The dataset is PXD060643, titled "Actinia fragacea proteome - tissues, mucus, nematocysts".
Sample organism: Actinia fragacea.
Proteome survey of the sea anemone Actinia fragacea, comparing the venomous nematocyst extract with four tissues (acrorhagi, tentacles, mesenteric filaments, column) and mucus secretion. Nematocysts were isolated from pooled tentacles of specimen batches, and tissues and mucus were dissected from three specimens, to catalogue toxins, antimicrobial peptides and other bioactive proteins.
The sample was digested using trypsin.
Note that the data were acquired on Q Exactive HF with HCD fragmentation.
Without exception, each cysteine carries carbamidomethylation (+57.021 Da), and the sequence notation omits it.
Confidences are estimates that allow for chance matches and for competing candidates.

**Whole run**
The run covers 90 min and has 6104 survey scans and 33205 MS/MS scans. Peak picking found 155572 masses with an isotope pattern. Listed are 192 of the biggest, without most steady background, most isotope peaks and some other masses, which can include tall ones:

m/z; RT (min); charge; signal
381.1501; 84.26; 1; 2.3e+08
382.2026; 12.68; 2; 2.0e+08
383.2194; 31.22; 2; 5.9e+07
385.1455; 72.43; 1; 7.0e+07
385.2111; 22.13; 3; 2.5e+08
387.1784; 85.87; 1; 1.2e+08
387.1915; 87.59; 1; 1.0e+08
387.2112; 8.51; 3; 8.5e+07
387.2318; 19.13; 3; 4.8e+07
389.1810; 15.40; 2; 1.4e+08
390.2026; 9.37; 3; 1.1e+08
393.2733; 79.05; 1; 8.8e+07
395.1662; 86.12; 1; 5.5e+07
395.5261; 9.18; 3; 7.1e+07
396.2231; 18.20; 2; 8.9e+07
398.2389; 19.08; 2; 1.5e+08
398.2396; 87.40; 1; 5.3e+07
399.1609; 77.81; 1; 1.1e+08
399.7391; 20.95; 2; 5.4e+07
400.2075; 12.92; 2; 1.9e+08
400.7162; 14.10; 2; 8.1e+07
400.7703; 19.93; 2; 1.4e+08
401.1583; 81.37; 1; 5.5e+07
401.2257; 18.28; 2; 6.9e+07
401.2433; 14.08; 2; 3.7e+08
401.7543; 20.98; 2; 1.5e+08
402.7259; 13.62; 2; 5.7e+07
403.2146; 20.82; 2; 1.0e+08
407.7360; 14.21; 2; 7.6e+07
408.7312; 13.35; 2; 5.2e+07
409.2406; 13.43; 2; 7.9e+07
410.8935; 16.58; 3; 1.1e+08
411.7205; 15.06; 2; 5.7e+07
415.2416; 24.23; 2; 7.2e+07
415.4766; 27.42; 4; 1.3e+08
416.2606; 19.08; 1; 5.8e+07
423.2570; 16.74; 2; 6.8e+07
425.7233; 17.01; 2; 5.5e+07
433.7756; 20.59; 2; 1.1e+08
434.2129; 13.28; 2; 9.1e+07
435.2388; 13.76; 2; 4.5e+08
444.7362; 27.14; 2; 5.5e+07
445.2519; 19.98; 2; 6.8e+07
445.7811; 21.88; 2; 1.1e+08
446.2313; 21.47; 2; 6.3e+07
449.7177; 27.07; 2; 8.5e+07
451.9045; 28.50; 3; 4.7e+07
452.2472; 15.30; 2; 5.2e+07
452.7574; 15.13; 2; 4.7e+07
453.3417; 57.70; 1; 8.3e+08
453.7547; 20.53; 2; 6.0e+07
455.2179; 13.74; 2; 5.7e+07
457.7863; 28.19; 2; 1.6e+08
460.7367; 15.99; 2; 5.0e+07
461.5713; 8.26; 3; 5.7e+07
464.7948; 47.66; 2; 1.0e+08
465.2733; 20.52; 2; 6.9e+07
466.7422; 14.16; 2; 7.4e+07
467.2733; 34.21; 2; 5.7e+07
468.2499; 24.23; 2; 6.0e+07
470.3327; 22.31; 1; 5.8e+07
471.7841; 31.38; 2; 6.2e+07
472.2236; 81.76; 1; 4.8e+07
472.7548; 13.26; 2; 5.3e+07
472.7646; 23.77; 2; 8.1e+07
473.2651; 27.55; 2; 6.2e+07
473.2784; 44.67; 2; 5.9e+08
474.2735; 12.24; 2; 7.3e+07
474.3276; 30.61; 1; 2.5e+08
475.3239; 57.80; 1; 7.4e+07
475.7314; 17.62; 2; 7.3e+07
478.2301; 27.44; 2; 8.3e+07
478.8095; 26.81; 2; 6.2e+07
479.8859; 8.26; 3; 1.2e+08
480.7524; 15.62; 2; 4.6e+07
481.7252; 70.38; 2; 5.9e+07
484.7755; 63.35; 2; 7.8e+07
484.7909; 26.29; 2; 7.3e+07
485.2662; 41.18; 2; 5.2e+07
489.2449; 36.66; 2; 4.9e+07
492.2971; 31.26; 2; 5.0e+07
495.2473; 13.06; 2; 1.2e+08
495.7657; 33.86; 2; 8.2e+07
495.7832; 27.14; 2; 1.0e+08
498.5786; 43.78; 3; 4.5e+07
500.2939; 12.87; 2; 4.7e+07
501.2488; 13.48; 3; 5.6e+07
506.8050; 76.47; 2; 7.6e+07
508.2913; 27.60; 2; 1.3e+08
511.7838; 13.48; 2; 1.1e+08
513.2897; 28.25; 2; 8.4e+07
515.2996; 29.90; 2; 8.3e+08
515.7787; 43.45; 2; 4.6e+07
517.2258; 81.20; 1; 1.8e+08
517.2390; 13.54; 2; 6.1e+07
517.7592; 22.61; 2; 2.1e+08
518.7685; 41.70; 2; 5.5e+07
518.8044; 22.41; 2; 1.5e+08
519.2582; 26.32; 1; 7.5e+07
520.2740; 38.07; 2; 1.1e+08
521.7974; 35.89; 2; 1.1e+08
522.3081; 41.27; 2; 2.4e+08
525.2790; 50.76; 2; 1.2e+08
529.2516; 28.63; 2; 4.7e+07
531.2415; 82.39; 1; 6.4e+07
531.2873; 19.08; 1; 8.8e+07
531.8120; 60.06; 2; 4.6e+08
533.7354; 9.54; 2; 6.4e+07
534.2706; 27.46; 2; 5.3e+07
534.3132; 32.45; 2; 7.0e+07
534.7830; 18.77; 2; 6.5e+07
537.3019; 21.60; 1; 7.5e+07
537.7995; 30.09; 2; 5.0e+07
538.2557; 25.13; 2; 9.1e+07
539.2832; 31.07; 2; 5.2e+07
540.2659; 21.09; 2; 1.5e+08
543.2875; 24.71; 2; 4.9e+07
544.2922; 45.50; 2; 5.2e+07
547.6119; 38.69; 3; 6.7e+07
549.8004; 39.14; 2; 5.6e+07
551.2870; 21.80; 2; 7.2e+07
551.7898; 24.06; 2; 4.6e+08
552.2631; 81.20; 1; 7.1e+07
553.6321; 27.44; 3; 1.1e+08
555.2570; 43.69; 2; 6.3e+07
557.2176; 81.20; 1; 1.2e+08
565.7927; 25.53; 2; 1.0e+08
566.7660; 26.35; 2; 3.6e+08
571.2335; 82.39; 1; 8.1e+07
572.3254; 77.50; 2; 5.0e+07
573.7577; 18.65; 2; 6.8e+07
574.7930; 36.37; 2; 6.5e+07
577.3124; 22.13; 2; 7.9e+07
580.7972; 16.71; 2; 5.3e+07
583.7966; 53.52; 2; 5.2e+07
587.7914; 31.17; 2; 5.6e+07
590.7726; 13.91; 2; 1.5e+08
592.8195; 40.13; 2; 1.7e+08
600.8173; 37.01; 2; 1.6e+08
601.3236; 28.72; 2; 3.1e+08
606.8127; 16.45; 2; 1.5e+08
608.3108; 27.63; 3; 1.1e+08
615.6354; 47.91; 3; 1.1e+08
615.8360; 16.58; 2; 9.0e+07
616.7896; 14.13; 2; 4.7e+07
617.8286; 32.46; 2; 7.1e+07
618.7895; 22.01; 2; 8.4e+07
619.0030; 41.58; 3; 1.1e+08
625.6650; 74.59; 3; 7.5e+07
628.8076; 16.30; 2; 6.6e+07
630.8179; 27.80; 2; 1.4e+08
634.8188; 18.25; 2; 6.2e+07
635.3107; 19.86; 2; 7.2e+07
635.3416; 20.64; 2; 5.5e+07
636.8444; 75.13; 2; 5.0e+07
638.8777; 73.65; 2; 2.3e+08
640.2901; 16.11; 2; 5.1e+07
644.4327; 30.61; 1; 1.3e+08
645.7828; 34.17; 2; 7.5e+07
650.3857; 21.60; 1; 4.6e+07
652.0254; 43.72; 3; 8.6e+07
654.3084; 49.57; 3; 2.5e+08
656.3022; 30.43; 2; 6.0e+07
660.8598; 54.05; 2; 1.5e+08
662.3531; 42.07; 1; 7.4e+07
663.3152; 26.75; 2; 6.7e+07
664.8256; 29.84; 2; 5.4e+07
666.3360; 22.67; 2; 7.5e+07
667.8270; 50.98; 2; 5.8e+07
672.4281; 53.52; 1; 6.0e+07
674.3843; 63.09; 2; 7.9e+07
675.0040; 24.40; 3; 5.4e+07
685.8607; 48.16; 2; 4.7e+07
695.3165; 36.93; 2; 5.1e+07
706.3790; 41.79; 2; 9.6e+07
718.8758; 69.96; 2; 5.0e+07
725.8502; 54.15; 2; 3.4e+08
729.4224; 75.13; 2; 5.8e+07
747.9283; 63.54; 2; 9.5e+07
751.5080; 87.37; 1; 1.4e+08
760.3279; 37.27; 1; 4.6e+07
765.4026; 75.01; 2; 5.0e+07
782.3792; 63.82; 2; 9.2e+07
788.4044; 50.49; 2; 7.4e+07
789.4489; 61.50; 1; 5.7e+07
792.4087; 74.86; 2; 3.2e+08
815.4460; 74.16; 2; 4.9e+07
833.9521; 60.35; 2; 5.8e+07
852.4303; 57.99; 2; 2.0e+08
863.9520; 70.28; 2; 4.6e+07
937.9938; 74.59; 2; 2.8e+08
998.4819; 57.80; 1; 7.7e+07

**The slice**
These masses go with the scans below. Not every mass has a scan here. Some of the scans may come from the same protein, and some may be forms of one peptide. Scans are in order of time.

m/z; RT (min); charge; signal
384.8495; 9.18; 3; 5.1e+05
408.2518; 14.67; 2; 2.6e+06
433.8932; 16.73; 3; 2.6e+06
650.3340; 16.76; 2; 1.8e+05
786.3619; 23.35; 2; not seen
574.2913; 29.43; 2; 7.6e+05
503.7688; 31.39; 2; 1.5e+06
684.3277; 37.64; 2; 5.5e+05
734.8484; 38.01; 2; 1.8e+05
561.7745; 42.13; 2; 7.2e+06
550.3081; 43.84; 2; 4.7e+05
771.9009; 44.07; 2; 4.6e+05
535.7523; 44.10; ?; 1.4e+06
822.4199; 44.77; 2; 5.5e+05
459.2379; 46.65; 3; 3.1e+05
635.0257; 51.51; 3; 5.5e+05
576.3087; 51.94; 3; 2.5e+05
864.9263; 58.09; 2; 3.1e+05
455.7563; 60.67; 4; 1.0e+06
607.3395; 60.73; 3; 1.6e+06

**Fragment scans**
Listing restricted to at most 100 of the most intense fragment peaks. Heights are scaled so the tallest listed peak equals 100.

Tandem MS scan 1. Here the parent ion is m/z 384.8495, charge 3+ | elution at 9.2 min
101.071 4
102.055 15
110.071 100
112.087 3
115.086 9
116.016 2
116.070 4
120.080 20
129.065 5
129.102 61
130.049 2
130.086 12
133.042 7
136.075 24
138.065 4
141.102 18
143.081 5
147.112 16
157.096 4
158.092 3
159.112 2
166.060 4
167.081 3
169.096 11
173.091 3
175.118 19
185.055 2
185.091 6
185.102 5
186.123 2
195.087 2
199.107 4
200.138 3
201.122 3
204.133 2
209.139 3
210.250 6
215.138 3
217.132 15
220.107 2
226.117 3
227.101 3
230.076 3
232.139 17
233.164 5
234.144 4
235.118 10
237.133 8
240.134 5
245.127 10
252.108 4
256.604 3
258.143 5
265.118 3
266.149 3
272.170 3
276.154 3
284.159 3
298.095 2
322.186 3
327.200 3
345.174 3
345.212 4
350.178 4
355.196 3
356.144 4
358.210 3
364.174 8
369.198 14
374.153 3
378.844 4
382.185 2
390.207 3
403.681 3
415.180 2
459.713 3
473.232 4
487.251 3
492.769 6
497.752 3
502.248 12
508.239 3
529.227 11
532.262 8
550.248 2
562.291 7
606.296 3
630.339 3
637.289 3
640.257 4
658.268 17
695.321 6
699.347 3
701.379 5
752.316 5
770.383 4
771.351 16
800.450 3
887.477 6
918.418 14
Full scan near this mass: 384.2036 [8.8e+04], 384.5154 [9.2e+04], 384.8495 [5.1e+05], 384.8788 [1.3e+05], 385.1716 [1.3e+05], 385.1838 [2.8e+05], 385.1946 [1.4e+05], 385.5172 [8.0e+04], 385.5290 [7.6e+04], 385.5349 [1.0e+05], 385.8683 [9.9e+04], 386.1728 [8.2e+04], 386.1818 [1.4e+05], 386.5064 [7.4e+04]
Identified fragments:
- 175.118: y1
- 232.139: y2
- 369.198: y3
- 185.102: y3²⁺
- 529.227: y4
- 265.118: y4²⁺
- 658.268: y5
- 771.351: y6
- 918.418: y7
- 459.713: y7²⁺
- 508.239: y8²⁺
- 235.118: b2
- 382.185: b3
- 158.092: y1-NH3
- 256.604: y4-NH3²⁺
- 640.257: y5-H2O
- 364.174: b3-H2O
- 606.296: b5-H2O
- 378.844: precursor-H2O³⁺
- 358.210: int(PFI)
- 487.251: int(PFIE)
- 102.055: immonium E
- 110.071: immonium H
- 112.087: immonium R-NH3
- 120.080: immonium F
- 133.042: immonium C(cam)
Possible identities:
1. HPFIECHGR 99%

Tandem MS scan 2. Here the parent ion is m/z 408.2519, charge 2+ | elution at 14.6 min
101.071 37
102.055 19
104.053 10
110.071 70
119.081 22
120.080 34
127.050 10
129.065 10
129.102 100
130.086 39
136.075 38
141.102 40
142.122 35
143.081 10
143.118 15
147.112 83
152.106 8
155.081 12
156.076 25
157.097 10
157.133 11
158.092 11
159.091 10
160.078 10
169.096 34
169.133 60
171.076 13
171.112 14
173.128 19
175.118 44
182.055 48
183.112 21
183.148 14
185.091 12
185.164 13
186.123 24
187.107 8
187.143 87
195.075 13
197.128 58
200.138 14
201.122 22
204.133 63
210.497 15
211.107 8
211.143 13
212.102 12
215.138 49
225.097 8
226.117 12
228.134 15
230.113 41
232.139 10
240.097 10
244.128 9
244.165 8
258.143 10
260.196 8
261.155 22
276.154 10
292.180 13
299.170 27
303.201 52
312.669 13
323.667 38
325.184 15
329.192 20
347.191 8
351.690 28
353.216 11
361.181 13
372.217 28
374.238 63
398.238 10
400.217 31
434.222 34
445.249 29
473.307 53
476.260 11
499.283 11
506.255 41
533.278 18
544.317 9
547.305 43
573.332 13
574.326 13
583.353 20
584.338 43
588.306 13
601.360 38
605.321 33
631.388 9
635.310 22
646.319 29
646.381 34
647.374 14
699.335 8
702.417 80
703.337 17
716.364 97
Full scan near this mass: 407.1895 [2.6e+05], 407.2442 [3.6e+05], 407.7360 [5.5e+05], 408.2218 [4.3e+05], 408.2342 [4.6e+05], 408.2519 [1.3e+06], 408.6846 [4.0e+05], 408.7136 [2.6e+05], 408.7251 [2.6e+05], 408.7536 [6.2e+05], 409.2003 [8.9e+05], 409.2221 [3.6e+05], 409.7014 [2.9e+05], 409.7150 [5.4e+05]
Identified fragments:
- 147.112: y1
- 204.133: y2
- 303.201: y3
- 374.238: y4
- 473.307: y5
- 601.360: y6
- 702.417: y7
- 215.138: b2
- 129.102: y1-H2O
- 130.086: y1-NH3
- 186.123: y2-H2O
- 187.107: y2-NH3
- 584.338: y6-NH3
- 197.128: b2-H2O
- 325.184: b3-H2O
- 187.143: a2
- 228.134: int(AVG)
- 299.170: int(QVA)
- 398.238: int(QVAV)
- 400.217: int(TQVA)
- 101.071: immonium Q
Possible identities:
1. ITQVAVGK 99%

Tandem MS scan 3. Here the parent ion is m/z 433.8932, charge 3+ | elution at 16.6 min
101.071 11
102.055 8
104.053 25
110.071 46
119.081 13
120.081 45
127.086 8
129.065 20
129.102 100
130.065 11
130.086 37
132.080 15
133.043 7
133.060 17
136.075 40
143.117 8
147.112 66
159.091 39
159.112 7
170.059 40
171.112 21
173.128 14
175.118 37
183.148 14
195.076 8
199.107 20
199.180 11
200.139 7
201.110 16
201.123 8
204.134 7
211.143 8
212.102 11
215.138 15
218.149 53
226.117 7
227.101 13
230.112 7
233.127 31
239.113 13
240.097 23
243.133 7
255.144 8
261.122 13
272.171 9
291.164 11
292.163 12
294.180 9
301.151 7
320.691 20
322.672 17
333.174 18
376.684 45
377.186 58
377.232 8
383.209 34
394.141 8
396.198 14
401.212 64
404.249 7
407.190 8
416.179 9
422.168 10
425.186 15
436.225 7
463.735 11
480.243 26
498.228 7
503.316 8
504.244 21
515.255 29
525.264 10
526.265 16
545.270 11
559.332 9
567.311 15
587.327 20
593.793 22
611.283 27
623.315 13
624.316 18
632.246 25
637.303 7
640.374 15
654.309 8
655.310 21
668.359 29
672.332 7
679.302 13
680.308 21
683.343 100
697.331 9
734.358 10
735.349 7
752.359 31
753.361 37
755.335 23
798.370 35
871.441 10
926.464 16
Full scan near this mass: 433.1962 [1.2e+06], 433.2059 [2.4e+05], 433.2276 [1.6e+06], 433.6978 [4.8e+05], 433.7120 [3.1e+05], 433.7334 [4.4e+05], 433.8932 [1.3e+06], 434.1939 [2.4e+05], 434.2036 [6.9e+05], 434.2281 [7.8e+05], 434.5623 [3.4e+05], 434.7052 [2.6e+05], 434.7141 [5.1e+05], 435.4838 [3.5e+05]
Identified fragments:
- 175.118: y1
- 401.212: y3
- 201.110: y3²⁺
- 515.255: y4
- 683.343: y6
- 798.370: y7
- 926.464: y8
- 463.735: y8²⁺
- 545.270: y9²⁺
- 593.793: y10²⁺
- 396.198: y10³⁺
- 211.143: b2
- 498.228: y4-NH3
- 183.148: a2
- 407.190: int(YKD)
- 504.244: int(PYKD)
- 672.332: int(PYKDPA)
- 102.055: immonium E
- 136.075: immonium Y
Possible identities:
1. IPYKDPANPER 99%

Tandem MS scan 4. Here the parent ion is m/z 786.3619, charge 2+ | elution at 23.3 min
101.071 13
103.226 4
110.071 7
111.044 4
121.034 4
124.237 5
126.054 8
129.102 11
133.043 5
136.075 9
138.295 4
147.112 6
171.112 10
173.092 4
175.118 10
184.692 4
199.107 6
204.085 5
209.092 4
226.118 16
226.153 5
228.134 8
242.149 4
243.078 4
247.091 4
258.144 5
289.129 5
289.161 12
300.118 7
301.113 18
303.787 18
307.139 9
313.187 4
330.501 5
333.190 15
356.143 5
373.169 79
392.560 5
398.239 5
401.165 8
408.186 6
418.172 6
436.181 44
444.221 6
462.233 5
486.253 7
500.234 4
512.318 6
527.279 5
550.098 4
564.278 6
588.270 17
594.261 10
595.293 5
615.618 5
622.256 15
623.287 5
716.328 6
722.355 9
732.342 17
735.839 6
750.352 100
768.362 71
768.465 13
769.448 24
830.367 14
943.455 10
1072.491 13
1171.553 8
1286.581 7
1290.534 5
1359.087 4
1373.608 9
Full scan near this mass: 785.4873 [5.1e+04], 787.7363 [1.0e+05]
Identified fragments:
- 175.118: y1
- 289.161: y2
- 588.270: y5
- 716.328: y6
- 830.367: y7
- 943.455: y8
- 1072.491: y9
- 1171.553: y10
- 1286.581: y11
- 1373.608: y12
- 735.839: y13²⁺
- 199.107: b2
- 401.165: b4
- 500.234: b5
- 171.112: a2
- 258.144: a3
- 373.169: a4
- 101.071: immonium Q
Possible identities:
1. TPSDVELNQPSDNR 90%

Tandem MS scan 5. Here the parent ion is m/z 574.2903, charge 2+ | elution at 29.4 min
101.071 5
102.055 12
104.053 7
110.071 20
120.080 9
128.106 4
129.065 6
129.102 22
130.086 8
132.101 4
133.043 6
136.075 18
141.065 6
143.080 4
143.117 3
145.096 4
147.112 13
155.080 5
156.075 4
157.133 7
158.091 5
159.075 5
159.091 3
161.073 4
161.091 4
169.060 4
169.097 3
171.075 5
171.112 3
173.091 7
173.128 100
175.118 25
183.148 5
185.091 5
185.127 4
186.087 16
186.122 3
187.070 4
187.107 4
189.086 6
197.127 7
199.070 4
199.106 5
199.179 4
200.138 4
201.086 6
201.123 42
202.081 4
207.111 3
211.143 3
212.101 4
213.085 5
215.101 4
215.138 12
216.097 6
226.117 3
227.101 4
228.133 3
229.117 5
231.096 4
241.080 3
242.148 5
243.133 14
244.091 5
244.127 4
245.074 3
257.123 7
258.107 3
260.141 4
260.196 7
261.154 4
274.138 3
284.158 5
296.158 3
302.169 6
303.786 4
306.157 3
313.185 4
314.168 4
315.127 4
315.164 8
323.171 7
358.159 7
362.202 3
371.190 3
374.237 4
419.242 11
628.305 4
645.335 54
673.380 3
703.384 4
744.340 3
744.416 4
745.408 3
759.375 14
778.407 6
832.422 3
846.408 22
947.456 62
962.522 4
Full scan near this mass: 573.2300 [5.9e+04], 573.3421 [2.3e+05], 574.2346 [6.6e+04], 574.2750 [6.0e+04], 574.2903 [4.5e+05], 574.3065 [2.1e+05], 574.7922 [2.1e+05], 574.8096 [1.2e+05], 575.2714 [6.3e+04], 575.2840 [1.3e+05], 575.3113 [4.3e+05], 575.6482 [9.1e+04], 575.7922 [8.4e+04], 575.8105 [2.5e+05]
Identified fragments:
- 175.118: y1
- 306.157: y2
- 419.242: y3
- 645.335: y5
- 323.171: y5²⁺
- 759.375: y6
- 846.408: y7
- 947.456: y8
- 201.123: b2
- 302.169: b3
- 158.091: y1-NH3
- 628.305: y5-NH3
- 314.168: y5-H2O²⁺
- 284.158: b3-H2O
- 371.190: b4-H2O
- 173.128: a2
- 161.091: int(TS-CO)
- 171.075: int(TS-H2O)
- 189.086: int(TS)
- 197.127: int(IT-H2O)
- 199.106: int(PE-CO)
- 202.081: int(SN)
- 212.101: int(NP)
- 215.138: int(IT)
- 227.101: int(PE)
- 243.133: int(EL)
- 102.055: immonium E
- 104.053: immonium M
Possible identities:
1. SITSNPELMR 99%

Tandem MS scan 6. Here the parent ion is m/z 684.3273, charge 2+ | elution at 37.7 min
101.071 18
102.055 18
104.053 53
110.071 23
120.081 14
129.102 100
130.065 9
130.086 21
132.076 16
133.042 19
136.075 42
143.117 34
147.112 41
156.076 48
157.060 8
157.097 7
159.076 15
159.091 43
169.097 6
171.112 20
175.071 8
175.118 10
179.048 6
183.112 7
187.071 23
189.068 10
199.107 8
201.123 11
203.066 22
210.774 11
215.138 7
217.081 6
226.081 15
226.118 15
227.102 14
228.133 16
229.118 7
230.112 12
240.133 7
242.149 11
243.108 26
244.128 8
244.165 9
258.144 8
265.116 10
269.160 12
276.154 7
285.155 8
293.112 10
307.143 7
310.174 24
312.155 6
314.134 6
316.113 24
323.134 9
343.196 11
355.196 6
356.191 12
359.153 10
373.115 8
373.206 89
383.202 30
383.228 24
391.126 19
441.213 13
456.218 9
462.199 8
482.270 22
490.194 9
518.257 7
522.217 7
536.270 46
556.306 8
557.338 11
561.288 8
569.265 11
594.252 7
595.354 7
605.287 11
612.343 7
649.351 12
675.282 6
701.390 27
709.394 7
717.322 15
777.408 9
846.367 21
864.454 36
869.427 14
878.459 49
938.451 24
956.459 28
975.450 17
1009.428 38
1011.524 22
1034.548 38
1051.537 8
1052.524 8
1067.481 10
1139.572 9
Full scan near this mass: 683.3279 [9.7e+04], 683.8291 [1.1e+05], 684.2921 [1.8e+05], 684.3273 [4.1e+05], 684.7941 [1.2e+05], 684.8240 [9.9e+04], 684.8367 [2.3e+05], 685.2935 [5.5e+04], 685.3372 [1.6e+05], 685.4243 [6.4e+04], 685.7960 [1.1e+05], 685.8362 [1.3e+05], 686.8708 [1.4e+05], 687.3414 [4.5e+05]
Identified fragments:
- 147.112: y1
- 276.154: y2
- 373.206: y3
- 536.270: y4
- 649.351: y5
- 777.408: y6
- 878.459: y7
- 1034.548: y9
- 203.066: b2
- 391.126: b4
- 490.194: b5
- 129.102: y1-H2O
- 130.086: y1-NH3
- 258.144: y2-H2O
- 355.196: y3-H2O
- 518.257: y4-H2O
- 373.115: b4-H2O
- 175.071: a2
- 462.199: a5
- 343.196: int(TQI)
- 101.071: immonium Q
- 102.055: immonium E
- 104.053: immonium M
- 136.075: immonium Y
Possible identities:
1. SDMGVTQIYPEK 99%

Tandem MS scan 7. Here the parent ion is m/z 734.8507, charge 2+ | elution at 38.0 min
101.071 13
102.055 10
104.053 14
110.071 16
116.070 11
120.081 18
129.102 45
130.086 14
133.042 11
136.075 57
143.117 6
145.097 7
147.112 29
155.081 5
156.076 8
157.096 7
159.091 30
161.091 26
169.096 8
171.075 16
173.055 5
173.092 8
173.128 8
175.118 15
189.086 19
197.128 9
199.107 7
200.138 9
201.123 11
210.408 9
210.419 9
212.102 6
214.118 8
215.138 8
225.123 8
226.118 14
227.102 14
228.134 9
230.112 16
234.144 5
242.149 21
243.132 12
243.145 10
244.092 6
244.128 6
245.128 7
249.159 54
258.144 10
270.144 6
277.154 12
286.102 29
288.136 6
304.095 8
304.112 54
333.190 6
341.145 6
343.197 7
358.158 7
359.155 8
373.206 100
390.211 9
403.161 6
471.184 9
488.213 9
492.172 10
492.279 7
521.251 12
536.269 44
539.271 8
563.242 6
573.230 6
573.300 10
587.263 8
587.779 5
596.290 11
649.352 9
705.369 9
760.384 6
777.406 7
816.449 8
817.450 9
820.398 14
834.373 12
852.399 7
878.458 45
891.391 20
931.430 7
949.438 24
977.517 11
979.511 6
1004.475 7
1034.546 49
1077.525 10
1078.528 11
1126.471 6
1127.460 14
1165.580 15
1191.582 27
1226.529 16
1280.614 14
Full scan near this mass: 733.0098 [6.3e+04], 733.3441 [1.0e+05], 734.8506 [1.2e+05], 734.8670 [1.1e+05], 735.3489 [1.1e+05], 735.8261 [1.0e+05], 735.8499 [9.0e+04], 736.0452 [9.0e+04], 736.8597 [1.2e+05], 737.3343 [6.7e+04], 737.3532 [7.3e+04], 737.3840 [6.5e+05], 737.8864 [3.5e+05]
Relative to scan 6, this peptide measures about 101.05 Da heavier. Recurring here: that scan's y1, y3, y4, y5, y6, y7 and y9. Moved by the same mass: that scan's b2 to 304.112 (b3 here), b4 to 492.172 (b5 here).
Identified fragments:
- 147.112: y1
- 373.206: y3
- 536.269: y4
- 649.352: y5
- 777.406: y6
- 878.458: y7
- 977.517: y8
- 1034.546: y9
- 1165.580: y10
- 1280.614: y11
- 189.086: b2
- 304.112: b3
- 492.172: b5
- 129.102: y1-H2O
- 130.086: y1-NH3
- 258.144: y2-H2O
- 760.384: y6-NH3
- 171.075: b2-H2O
- 286.102: b3-H2O
- 573.230: b6-H2O
- 161.091: a2
- 157.096: int(GV)
- 173.128: int(VT-CO)
- 199.107: int(PE-CO)
- 201.123: int(VT)
- 212.102: int(TQ-H2O)
- 227.102: int(PE)
- 230.112: int(TQ)
- 242.149: int(QI)
- 249.159: int(IY-CO)
- 277.154: int(IY)
- 288.136: int(MGV)
- 304.095: int(DMG)
- 343.197: int(TQI)
- 403.161: int(DMGV)
- 101.071: immonium Q
- 102.055: immonium E
- 104.053: immonium M
- 136.075: immonium Y
Possible identities:
1. TSDMGVTQIYPEK 99%

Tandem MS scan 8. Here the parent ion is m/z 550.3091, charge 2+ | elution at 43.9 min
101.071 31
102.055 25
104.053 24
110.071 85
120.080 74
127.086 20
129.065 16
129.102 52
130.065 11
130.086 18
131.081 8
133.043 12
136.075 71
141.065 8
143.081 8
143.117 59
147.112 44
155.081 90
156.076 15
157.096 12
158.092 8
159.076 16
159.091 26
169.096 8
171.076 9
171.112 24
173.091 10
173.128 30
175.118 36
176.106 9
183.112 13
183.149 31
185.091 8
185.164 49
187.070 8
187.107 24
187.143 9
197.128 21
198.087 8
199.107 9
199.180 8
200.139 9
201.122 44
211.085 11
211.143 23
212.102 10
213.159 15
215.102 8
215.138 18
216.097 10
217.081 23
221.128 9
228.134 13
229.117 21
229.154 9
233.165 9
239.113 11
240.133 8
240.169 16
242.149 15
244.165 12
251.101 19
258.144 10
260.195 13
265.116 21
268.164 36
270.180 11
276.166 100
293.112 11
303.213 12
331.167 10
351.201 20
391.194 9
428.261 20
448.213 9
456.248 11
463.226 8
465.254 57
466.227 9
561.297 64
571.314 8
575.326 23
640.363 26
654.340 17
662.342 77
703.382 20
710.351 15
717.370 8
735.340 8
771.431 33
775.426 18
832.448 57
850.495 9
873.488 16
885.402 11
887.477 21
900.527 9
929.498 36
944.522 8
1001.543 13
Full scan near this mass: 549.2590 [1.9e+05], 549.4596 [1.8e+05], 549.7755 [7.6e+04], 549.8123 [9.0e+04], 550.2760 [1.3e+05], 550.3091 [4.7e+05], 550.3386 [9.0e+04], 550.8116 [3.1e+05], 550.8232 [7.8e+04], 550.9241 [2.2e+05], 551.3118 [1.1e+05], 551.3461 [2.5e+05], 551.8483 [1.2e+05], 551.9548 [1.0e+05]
Identified fragments:
- 175.118: y1
- 276.166: y2
- 391.194: y3
- 561.297: y5
- 662.342: y6
- 775.426: y7
- 832.448: y8
- 929.498: y9
- 465.254: y9²⁺
- 171.112: b2
- 268.164: b3
- 158.092: y1-NH3
- 456.248: y9-H2O²⁺
- 143.117: a2
- 240.169: a3
Possible identities:
1. GIPGITGIDTR 99%

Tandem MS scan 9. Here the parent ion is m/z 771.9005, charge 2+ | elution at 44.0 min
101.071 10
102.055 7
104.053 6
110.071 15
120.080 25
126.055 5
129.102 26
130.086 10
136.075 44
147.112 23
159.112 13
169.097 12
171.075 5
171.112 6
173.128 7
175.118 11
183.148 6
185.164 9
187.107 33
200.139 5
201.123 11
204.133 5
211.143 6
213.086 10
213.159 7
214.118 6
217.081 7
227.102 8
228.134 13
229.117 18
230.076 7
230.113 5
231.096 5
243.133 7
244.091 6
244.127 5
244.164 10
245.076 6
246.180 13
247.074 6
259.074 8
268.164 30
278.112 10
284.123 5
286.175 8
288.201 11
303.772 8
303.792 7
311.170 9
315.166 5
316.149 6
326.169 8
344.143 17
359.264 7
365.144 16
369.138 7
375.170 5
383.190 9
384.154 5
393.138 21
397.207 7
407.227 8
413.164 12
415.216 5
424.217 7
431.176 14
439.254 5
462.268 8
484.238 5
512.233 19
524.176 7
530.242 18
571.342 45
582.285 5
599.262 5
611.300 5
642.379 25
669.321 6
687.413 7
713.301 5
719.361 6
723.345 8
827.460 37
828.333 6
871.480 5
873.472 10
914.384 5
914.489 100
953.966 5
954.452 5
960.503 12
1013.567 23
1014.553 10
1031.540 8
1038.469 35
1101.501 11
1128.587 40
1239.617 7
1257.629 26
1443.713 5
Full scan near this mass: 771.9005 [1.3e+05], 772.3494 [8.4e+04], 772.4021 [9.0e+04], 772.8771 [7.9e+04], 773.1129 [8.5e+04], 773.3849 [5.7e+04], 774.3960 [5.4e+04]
Identified fragments:
- 147.112: y1
- 246.180: y2
- 359.264: y3
- 571.342: y5
- 642.379: y6
- 827.460: y8
- 914.489: y9
- 1013.567: y10
- 1128.587: y11
- 1257.629: y12
- 187.107: b2
- 286.175: b3
- 415.216: b4
- 530.242: b5
- 129.102: y1-H2O
- 130.086: y1-NH3
- 1239.617: y12-H2O
- 169.097: b2-H2O
- 268.164: b3-H2O
- 397.207: b4-H2O
- 512.233: b5-H2O
- 611.300: b6-H2O
- 954.452: b10-H2O
- 159.112: a2
- 185.164: int(IV-CO)
- 201.123: int(VE-CO)
- 213.086: int(PD)
- 213.159: int(IV)
- 217.081: int(ED-CO)
- 229.117: int(VE)
- 244.127: int(VSG)
- 245.076: int(ED)
- 284.123: int(APD)
- 316.149: int(SVE)
- 326.169: int(PDI)
- 344.143: int(VED)
- 431.176: int(SVED)
- 101.071: immonium Q
- 102.055: immonium E
Possible identities:
1. VSVEDVSGQAPDIVK 99%

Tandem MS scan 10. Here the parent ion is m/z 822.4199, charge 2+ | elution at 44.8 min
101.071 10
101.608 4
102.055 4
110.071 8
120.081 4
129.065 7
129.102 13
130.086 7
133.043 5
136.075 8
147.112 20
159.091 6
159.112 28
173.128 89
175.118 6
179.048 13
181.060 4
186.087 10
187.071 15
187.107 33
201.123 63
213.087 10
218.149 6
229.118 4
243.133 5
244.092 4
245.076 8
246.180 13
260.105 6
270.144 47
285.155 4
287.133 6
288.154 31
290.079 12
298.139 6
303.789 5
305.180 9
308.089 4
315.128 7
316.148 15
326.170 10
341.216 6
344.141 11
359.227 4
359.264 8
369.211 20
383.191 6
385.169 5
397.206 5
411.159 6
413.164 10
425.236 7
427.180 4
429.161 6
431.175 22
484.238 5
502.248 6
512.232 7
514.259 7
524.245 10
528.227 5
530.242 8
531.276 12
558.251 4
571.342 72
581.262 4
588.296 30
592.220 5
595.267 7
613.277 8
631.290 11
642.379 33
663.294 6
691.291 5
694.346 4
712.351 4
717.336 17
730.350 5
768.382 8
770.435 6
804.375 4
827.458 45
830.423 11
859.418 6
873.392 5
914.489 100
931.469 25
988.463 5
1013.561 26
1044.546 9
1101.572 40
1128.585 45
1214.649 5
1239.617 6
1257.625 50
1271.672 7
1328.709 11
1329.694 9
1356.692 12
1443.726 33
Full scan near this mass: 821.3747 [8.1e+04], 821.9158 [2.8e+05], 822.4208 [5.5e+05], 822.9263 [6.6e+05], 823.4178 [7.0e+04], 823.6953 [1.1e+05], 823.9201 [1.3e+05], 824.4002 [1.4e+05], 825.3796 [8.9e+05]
Relative to scan 9, this peptide measures about 101.04 Da heavier. Shared peaks include scan 9's y3, y5, y6, y8, y9, y10, y11 and y12. Moved by the same mass: that scan's b2 to 288.154 (b3 here), b5 to 631.290 (b6 here).
Identified fragments:
- 147.112: y1
- 246.180: y2
- 359.264: y3
- 571.342: y5
- 642.379: y6
- 770.435: y7
- 827.458: y8
- 914.489: y9
- 1013.561: y10
- 1128.585: y11
- 1257.625: y12
- 1356.692: y13
- 1443.726: y14
- 201.123: b2
- 288.154: b3
- 631.290: b6
- 129.102: y1-H2O
- 130.086: y1-NH3
- 1239.617: y12-H2O
- 270.144: b3-H2O
- 369.211: b4-H2O
- 613.277: b6-H2O
- 712.351: b7-H2O
- 173.128: a2
- 159.112: int(VS-CO)
- 186.087: int(GQ)
- 187.107: int(VS)
- 213.087: int(PD)
- 229.118: int(VE)
- 245.076: int(ED)
- 298.139: int(SVE-H2O)
- 316.148: int(SVE)
- 326.170: int(PDI)
- 344.141: int(VED)
- 397.206: int(APDI)
- 425.236: int(PDIV)
- 431.175: int(SVED)
- 101.071: immonium Q
- 102.055: immonium E
Possible identities:
1. TVSVEDVSGQAPDIVK 90%

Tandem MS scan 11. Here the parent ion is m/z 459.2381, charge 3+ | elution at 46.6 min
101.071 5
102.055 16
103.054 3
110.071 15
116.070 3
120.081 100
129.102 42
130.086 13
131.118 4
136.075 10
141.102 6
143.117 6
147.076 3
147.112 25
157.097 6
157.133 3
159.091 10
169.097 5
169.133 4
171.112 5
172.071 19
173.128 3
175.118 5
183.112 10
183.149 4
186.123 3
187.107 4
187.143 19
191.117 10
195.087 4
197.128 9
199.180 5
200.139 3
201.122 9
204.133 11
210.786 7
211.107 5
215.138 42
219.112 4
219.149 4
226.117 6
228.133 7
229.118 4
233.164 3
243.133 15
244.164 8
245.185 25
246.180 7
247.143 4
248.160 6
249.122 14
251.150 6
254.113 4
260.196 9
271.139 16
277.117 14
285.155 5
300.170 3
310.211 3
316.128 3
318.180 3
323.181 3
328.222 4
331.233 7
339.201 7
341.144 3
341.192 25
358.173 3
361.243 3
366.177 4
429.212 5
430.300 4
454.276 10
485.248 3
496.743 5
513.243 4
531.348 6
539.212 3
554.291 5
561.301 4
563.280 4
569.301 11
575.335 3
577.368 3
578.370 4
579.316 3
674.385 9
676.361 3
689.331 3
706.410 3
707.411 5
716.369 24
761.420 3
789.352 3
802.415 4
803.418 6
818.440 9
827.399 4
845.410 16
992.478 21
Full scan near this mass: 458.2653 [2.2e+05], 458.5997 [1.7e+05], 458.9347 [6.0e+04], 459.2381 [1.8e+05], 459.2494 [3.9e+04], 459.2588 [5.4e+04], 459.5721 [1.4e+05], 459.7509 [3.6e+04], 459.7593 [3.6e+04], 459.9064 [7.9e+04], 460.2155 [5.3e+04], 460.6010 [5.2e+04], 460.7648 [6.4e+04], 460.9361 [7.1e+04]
Identified fragments:
- 147.112: y1
- 204.133: y2
- 341.192: y3
- 454.276: y4
- 569.301: y5
- 716.369: y6
- 845.410: y7
- 992.478: y8
- 496.743: y8²⁺
- 228.133: b2
- 285.155: b3
- 129.102: y1-H2O
- 130.086: y1-NH3
- 186.123: y2-H2O
- 187.107: y2-NH3
- 323.181: y3-H2O
- 827.399: y7-H2O
- 211.107: b2-NH3
- 200.139: a2
- 271.139: int(NGV)
- 366.177: int(DIH)
- 513.243: int(FDIH)
- 539.212: int(FEFD)
- 102.055: immonium E
- 110.071: immonium H
- 120.081: immonium F
Possible identities:
1. INGVFEFDIHGK 99%

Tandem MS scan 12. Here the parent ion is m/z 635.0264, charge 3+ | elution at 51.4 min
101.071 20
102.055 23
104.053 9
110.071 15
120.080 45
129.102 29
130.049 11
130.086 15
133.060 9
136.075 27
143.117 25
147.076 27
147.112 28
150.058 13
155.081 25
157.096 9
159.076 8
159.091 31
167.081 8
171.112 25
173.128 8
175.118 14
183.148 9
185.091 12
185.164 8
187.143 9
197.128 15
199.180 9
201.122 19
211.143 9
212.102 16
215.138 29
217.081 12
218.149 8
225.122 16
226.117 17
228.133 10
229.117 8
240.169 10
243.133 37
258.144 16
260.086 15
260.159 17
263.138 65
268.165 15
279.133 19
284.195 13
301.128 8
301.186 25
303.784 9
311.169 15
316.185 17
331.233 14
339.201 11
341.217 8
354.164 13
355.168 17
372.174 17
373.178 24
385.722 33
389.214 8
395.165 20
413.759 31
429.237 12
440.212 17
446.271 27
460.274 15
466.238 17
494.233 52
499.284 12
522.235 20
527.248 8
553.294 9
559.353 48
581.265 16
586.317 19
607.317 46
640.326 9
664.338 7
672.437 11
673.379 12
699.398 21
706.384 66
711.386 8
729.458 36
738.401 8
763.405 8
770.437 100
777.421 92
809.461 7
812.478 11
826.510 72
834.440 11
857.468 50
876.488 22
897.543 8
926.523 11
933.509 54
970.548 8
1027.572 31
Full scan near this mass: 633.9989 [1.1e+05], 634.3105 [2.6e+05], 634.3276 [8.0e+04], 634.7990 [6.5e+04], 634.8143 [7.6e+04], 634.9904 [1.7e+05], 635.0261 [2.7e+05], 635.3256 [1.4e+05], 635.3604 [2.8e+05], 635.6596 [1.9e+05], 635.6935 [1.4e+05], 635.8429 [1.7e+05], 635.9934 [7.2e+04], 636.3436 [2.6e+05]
Identified fragments:
- 147.112: y1
- 218.149: y2
- 331.233: y3
- 460.274: y4
- 673.379: y6
- 770.437: y7
- 385.722: y7²⁺
- 857.468: y8
- 429.237: y8²⁺
- 970.548: y9
- 1027.572: y10
- 395.165: b4
- 494.233: b5
- 607.317: b6
- 706.384: b7
- 777.421: b8
- 389.214: b8²⁺
- 876.488: b9
- 933.509: b10
- 129.102: y1-H2O
- 130.086: y1-NH3
- 201.122: y2-NH3
- 466.238: a5
- 228.133: int(AVG)
- 258.144: int(GLS)
- 284.195: int(IVA)
- 311.169: int(PNV)
- 341.217: int(AVGL)
- 440.212: int(PNVE)
- 553.294: int(PNVEL)
- 102.055: immonium E
- 110.071: immonium H
Possible identities:
1. AADHVIVAVGLSPNVELAK 99%

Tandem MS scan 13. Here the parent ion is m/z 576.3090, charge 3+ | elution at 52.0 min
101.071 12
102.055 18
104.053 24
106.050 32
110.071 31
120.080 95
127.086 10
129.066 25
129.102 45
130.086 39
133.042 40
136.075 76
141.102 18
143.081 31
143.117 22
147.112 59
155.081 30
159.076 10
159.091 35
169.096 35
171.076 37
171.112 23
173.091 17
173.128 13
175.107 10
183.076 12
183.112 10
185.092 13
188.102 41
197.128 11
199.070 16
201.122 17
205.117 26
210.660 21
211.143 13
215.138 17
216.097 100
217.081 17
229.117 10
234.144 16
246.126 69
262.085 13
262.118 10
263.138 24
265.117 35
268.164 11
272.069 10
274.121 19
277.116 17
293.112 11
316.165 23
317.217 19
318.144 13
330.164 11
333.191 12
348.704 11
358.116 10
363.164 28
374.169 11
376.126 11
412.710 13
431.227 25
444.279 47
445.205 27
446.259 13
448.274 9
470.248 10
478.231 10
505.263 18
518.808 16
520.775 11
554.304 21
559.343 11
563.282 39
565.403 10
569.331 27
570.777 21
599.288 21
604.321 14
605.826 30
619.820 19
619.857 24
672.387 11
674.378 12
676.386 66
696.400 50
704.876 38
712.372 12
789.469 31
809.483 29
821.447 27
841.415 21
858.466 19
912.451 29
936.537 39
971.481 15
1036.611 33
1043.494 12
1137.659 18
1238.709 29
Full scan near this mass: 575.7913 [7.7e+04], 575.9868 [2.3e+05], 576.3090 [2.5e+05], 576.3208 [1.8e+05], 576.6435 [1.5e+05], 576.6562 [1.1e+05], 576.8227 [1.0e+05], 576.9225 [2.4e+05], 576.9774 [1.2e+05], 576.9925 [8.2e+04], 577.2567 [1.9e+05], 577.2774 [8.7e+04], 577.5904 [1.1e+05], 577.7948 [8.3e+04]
Identified fragments:
- 147.112: y1
- 317.217: y3
- 446.259: y4
- 559.343: y5
- 696.400: y6
- 348.704: y6²⁺
- 809.483: y7
- 1036.611: y10
- 518.808: y10²⁺
- 1137.659: y11
- 569.331: y11²⁺
- 1238.709: y12
- 619.857: y12²⁺
- 216.097: b2
- 376.126: b3
- 129.102: y1-H2O
- 130.086: y1-NH3
- 199.070: b2-NH3
- 358.116: b3-H2O
- 188.102: a2
- 102.055: immonium E
- 110.071: immonium H
- 133.042: immonium C(cam)
Possible identities:
1. NTCITTGGLLHLEGLK 99%

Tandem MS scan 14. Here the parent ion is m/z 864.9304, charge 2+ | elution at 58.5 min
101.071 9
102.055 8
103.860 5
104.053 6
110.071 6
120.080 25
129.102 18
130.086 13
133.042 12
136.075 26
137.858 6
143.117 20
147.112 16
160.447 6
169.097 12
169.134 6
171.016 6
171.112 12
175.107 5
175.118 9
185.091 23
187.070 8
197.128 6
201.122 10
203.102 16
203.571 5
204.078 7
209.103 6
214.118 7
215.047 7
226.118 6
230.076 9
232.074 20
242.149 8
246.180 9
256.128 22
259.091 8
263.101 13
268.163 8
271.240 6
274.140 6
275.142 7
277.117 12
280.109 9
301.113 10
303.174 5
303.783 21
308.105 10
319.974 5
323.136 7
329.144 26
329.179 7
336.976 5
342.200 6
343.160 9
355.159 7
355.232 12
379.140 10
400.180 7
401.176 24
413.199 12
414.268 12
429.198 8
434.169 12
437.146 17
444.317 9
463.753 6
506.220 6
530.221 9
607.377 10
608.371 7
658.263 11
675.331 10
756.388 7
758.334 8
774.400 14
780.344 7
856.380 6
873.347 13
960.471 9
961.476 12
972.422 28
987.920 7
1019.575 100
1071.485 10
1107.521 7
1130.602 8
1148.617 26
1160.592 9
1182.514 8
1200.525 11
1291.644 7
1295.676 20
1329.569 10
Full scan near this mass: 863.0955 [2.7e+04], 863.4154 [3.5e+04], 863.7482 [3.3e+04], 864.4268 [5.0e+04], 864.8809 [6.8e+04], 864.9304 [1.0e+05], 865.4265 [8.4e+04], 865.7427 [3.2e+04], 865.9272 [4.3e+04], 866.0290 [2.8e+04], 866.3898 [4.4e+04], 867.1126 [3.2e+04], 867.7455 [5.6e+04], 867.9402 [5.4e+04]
Identified fragments:
- 147.112: y1
- 246.180: y2
- 444.317: y4
- 607.377: y5
- 1019.575: y9
- 1148.617: y10
- 1295.676: y11
- 203.102: b2
- 274.140: b3
- 434.169: b4
- 129.102: y1-H2O
- 130.086: y1-NH3
- 1130.602: y10-H2O
- 185.091: b2-H2O
- 256.128: b3-H2O
- 175.107: a2
- 379.140: int(ACF)
- 413.199: int(PSLD)
- 437.146: int(CFE)
- 675.331: int(PSLDYV)
- 102.055: immonium E
- 120.080: immonium F
- 133.042: immonium C(cam)
- 136.075: immonium Y
Possible identities:
1. TTACFEPSLDYVVVK 99%

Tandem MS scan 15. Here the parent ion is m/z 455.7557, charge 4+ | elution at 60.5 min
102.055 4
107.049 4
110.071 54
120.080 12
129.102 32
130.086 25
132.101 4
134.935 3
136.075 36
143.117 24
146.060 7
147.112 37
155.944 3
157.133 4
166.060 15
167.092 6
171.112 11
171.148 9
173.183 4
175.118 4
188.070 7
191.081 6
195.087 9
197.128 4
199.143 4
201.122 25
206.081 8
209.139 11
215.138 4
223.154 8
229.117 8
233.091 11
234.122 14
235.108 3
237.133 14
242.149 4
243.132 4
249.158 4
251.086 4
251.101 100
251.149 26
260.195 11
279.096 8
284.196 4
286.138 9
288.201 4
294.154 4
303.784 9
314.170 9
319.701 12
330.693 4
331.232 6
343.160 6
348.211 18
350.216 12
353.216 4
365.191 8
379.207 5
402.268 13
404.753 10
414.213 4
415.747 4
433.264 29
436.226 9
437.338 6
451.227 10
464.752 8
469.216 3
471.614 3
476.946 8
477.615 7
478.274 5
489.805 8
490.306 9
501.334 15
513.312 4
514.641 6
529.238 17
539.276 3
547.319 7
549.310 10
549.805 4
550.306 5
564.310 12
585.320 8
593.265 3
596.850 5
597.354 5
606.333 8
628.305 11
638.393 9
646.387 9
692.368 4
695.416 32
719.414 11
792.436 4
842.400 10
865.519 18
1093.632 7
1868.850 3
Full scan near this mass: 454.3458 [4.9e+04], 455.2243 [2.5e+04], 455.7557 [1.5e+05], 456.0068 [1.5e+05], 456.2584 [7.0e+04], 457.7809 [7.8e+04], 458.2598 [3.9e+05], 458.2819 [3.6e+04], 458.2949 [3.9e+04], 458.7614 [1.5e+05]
Identified fragments:
- 147.112: y1
- 260.195: y2
- 331.232: y3
- 402.268: y4
- 501.334: y5
- 638.393: y6
- 319.701: y6²⁺
- 695.416: y7
- 348.211: y7²⁺
- 404.753: y8²⁺
- 865.519: y9
- 433.264: y9²⁺
- 489.805: y10²⁺
- 1093.632: y11
- 547.319: y11²⁺
- 596.850: y12²⁺
- 646.387: y13²⁺
- 476.946: y14³⁺
- 514.641: y15³⁺
- 279.096: b2
- 529.238: b4
- 628.305: b5
- 842.400: b7
- 129.102: y1-H2O
- 130.086: y1-NH3
- 251.101: a2
- 143.117: int(LG-CO)
- 167.092: int(GH-CO)
- 171.112: int(LG)
- 171.148: int(VV-CO)
- 195.087: int(GH)
- 199.143: int(VV)
- 201.122: int(DL-CO)
- 209.139: int(HV-CO)
- 223.154: int(IH-CO)
- 229.117: int(DL)
- 237.133: int(HV)
- 242.149: int(VAA)
- 251.149: int(IH)
- 284.196: int(LGL)
- 286.138: int(DLG)
- 294.154: int(GHV)
- 314.170: int(VVD)
- 350.216: int(IHV)
- 365.191: int(GLGH)
- 379.207: int(HVAA)
- 414.213: int(YIH)
- 451.227: int(HVVD)
- 110.071: immonium H
- 136.075: immonium Y
- 490.306: y10²⁺+i
- 597.354: y12²⁺+i
Possible identities:
1. DYIHVVDLGLGHVAALK 99%

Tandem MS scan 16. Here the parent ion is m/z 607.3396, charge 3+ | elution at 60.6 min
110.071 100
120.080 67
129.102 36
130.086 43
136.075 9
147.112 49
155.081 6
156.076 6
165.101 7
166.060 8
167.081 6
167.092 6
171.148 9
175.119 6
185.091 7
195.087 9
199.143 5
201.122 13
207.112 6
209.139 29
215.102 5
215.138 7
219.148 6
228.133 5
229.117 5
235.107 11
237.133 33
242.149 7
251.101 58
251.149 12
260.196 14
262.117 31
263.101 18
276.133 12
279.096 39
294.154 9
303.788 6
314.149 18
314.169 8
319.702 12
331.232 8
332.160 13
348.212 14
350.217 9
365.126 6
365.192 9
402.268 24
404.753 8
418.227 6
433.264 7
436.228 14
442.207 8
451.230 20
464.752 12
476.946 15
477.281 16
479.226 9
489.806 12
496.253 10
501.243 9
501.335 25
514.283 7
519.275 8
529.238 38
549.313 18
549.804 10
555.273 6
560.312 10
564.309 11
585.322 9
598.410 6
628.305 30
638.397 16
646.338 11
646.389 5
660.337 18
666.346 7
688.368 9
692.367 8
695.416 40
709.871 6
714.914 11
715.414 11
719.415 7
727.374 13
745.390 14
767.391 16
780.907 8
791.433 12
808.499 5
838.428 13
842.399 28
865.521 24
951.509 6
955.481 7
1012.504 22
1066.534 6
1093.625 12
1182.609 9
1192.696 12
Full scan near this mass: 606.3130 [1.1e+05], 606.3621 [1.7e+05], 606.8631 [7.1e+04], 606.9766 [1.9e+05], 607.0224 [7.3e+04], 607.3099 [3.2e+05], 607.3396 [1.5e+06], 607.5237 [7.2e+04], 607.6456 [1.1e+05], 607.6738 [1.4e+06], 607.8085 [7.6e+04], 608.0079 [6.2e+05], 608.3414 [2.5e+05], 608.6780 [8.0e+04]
The same neutral mass as scan 15, at another charge and at about the same time. The peaks in common include scan 15's y7²⁺, y8²⁺, y9, y9²⁺, y10²⁺, y11, y13²⁺ and y14³⁺.
Identified fragments:
- 147.112: y1
- 260.196: y2
- 331.232: y3
- 402.268: y4
- 501.335: y5
- 638.397: y6
- 319.702: y6²⁺
- 695.416: y7
- 348.212: y7²⁺
- 808.499: y8
- 404.753: y8²⁺
- 865.521: y9
- 433.264: y9²⁺
- 489.806: y10²⁺
- 1093.625: y11
- 1192.696: y12
- 646.389: y13²⁺
- 714.914: y14²⁺
- 476.946: y14³⁺
- 279.096: b2
- 529.238: b4
- 628.305: b5
- 727.374: b6
- 842.399: b7
- 955.481: b8
- 1012.504: b9
- 1182.609: b11
- 660.337: b12²⁺
- 709.871: b13²⁺
- 745.390: b14²⁺
- 780.907: b15²⁺
- 129.102: y1-H2O
- 130.086: y1-NH3
- 251.101: a2
- 501.243: a4
- 167.092: int(GH-CO)
- 171.148: int(VV-CO)
- 195.087: int(GH)
- 199.143: int(VV)
- 201.122: int(DL-CO)
- 209.139: int(HV-CO)
- 215.102: int(VD)
- 228.133: int(GLG)
- 229.117: int(DL)
- 237.133: int(HV)
- 242.149: int(VAA)
- 251.149: int(IH)
- 294.154: int(GHV)
- 314.169: int(VVD)
- 350.217: int(IHV)
- 365.192: int(GLGH)
- 451.230: int(HVVD)
- 110.071: immonium H
- 136.075: immonium Y
- 477.281: y14³⁺+i
- 715.414: y14²⁺+i
Possible identities:
1. DYIHVVDLGLGHVAALK 99%

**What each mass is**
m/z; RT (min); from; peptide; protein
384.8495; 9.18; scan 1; HPFIECHGR; Collagen alpha-2(IV) chain-like (A0A6P8IPT2)
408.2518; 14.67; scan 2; ITQVAVGK; UDP-glucose 4-epimerase (A0A6P8H534)
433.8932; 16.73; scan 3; IPYKDPANPER; Guanine nucleotide-binding protein subunit alpha (A0A6P8H5S7)
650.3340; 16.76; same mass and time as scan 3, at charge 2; IPYKDPANPER; Guanine nucleotide-binding protein subunit alpha (A0A6P8H5S7)
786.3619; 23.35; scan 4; TPSDVELNQPSDNR; CAD protein-like isoform X1 (A0A6P8J8Y9)
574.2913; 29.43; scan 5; SITSNPELMR; Ubiquilin (A0A6P8IDY6)
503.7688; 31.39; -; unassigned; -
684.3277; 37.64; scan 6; SDMGVTQIYPEK; Apoptosis-inducing factor 1, mitochondrial-like (A0A6P8I7A9)
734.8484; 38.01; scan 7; TSDMGVTQIYPEK; Apoptosis-inducing factor 1, mitochondrial-like (A0A6P8I7A9)
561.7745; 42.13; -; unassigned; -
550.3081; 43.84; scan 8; GIPGITGIDTR; CAD protein-like isoform X1 (A0A6P8J8Y9)
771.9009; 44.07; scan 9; VSVEDVSGQAPDIVK; Apoptosis regulator BAX-like (A0A6P8H834)
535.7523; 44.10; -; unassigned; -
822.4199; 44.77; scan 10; TVSVEDVSGQAPDIVK; Apoptosis regulator BAX-like (A0A6P8H834)
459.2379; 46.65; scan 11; INGVFEFDIHGK; Hydroxysteroid dehydrogenase-like protein 2 (A0A6P8IDJ4)
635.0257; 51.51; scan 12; AADHVIVAVGLSPNVELAK; Apoptosis-inducing factor 1, mitochondrial-like (A0A6P8I7A9)
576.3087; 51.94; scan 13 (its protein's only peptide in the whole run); NTCITTGGLLHLEGLK; ATP synthase subunit s, mitochondrial-like isoform X1 (A0A6P8IUG5) (rests on one peptide)
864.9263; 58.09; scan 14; TTACFEPSLDYVVVK; CAD protein-like isoform X1 (A0A6P8J8Y9)
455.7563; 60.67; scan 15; DYIHVVDLGLGHVAALK; UDP-glucose 4-epimerase (A0A6P8H534)
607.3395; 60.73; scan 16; DYIHVVDLGLGHVAALK; UDP-glucose 4-epimerase (A0A6P8H534)

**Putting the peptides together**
- Scans 2, 15 and 16: 2 peptides of UDP-glucose 4-epimerase (LOC116288782, A0A6P8H534, Actinia tenebrosa). These scans cover residues 212-219 and 240-256 of its 345 residues.
- Scans 4, 8 and 14: 3 peptides of CAD protein-like isoform X1 (LOC116308028, A0A6P8J8Y9, Actinia tenebrosa). These scans cover residues 134-144, 752-766 and 823-836 of its 2287 residues.
- Scans 6, 7 and 12: 3 peptides of Apoptosis-inducing factor 1, mitochondrial-like (LOC116299883, A0A6P8I7A9, Actinia tenebrosa). These scans cover residues 341-353 and 406-424 of its 634 residues.
- Scans 9 and 10: 2 peptides of Apoptosis regulator BAX-like (LOC116286506, A0A6P8H834, Actinia tenebrosa). These scans cover residues 30-45 of its 211 residues.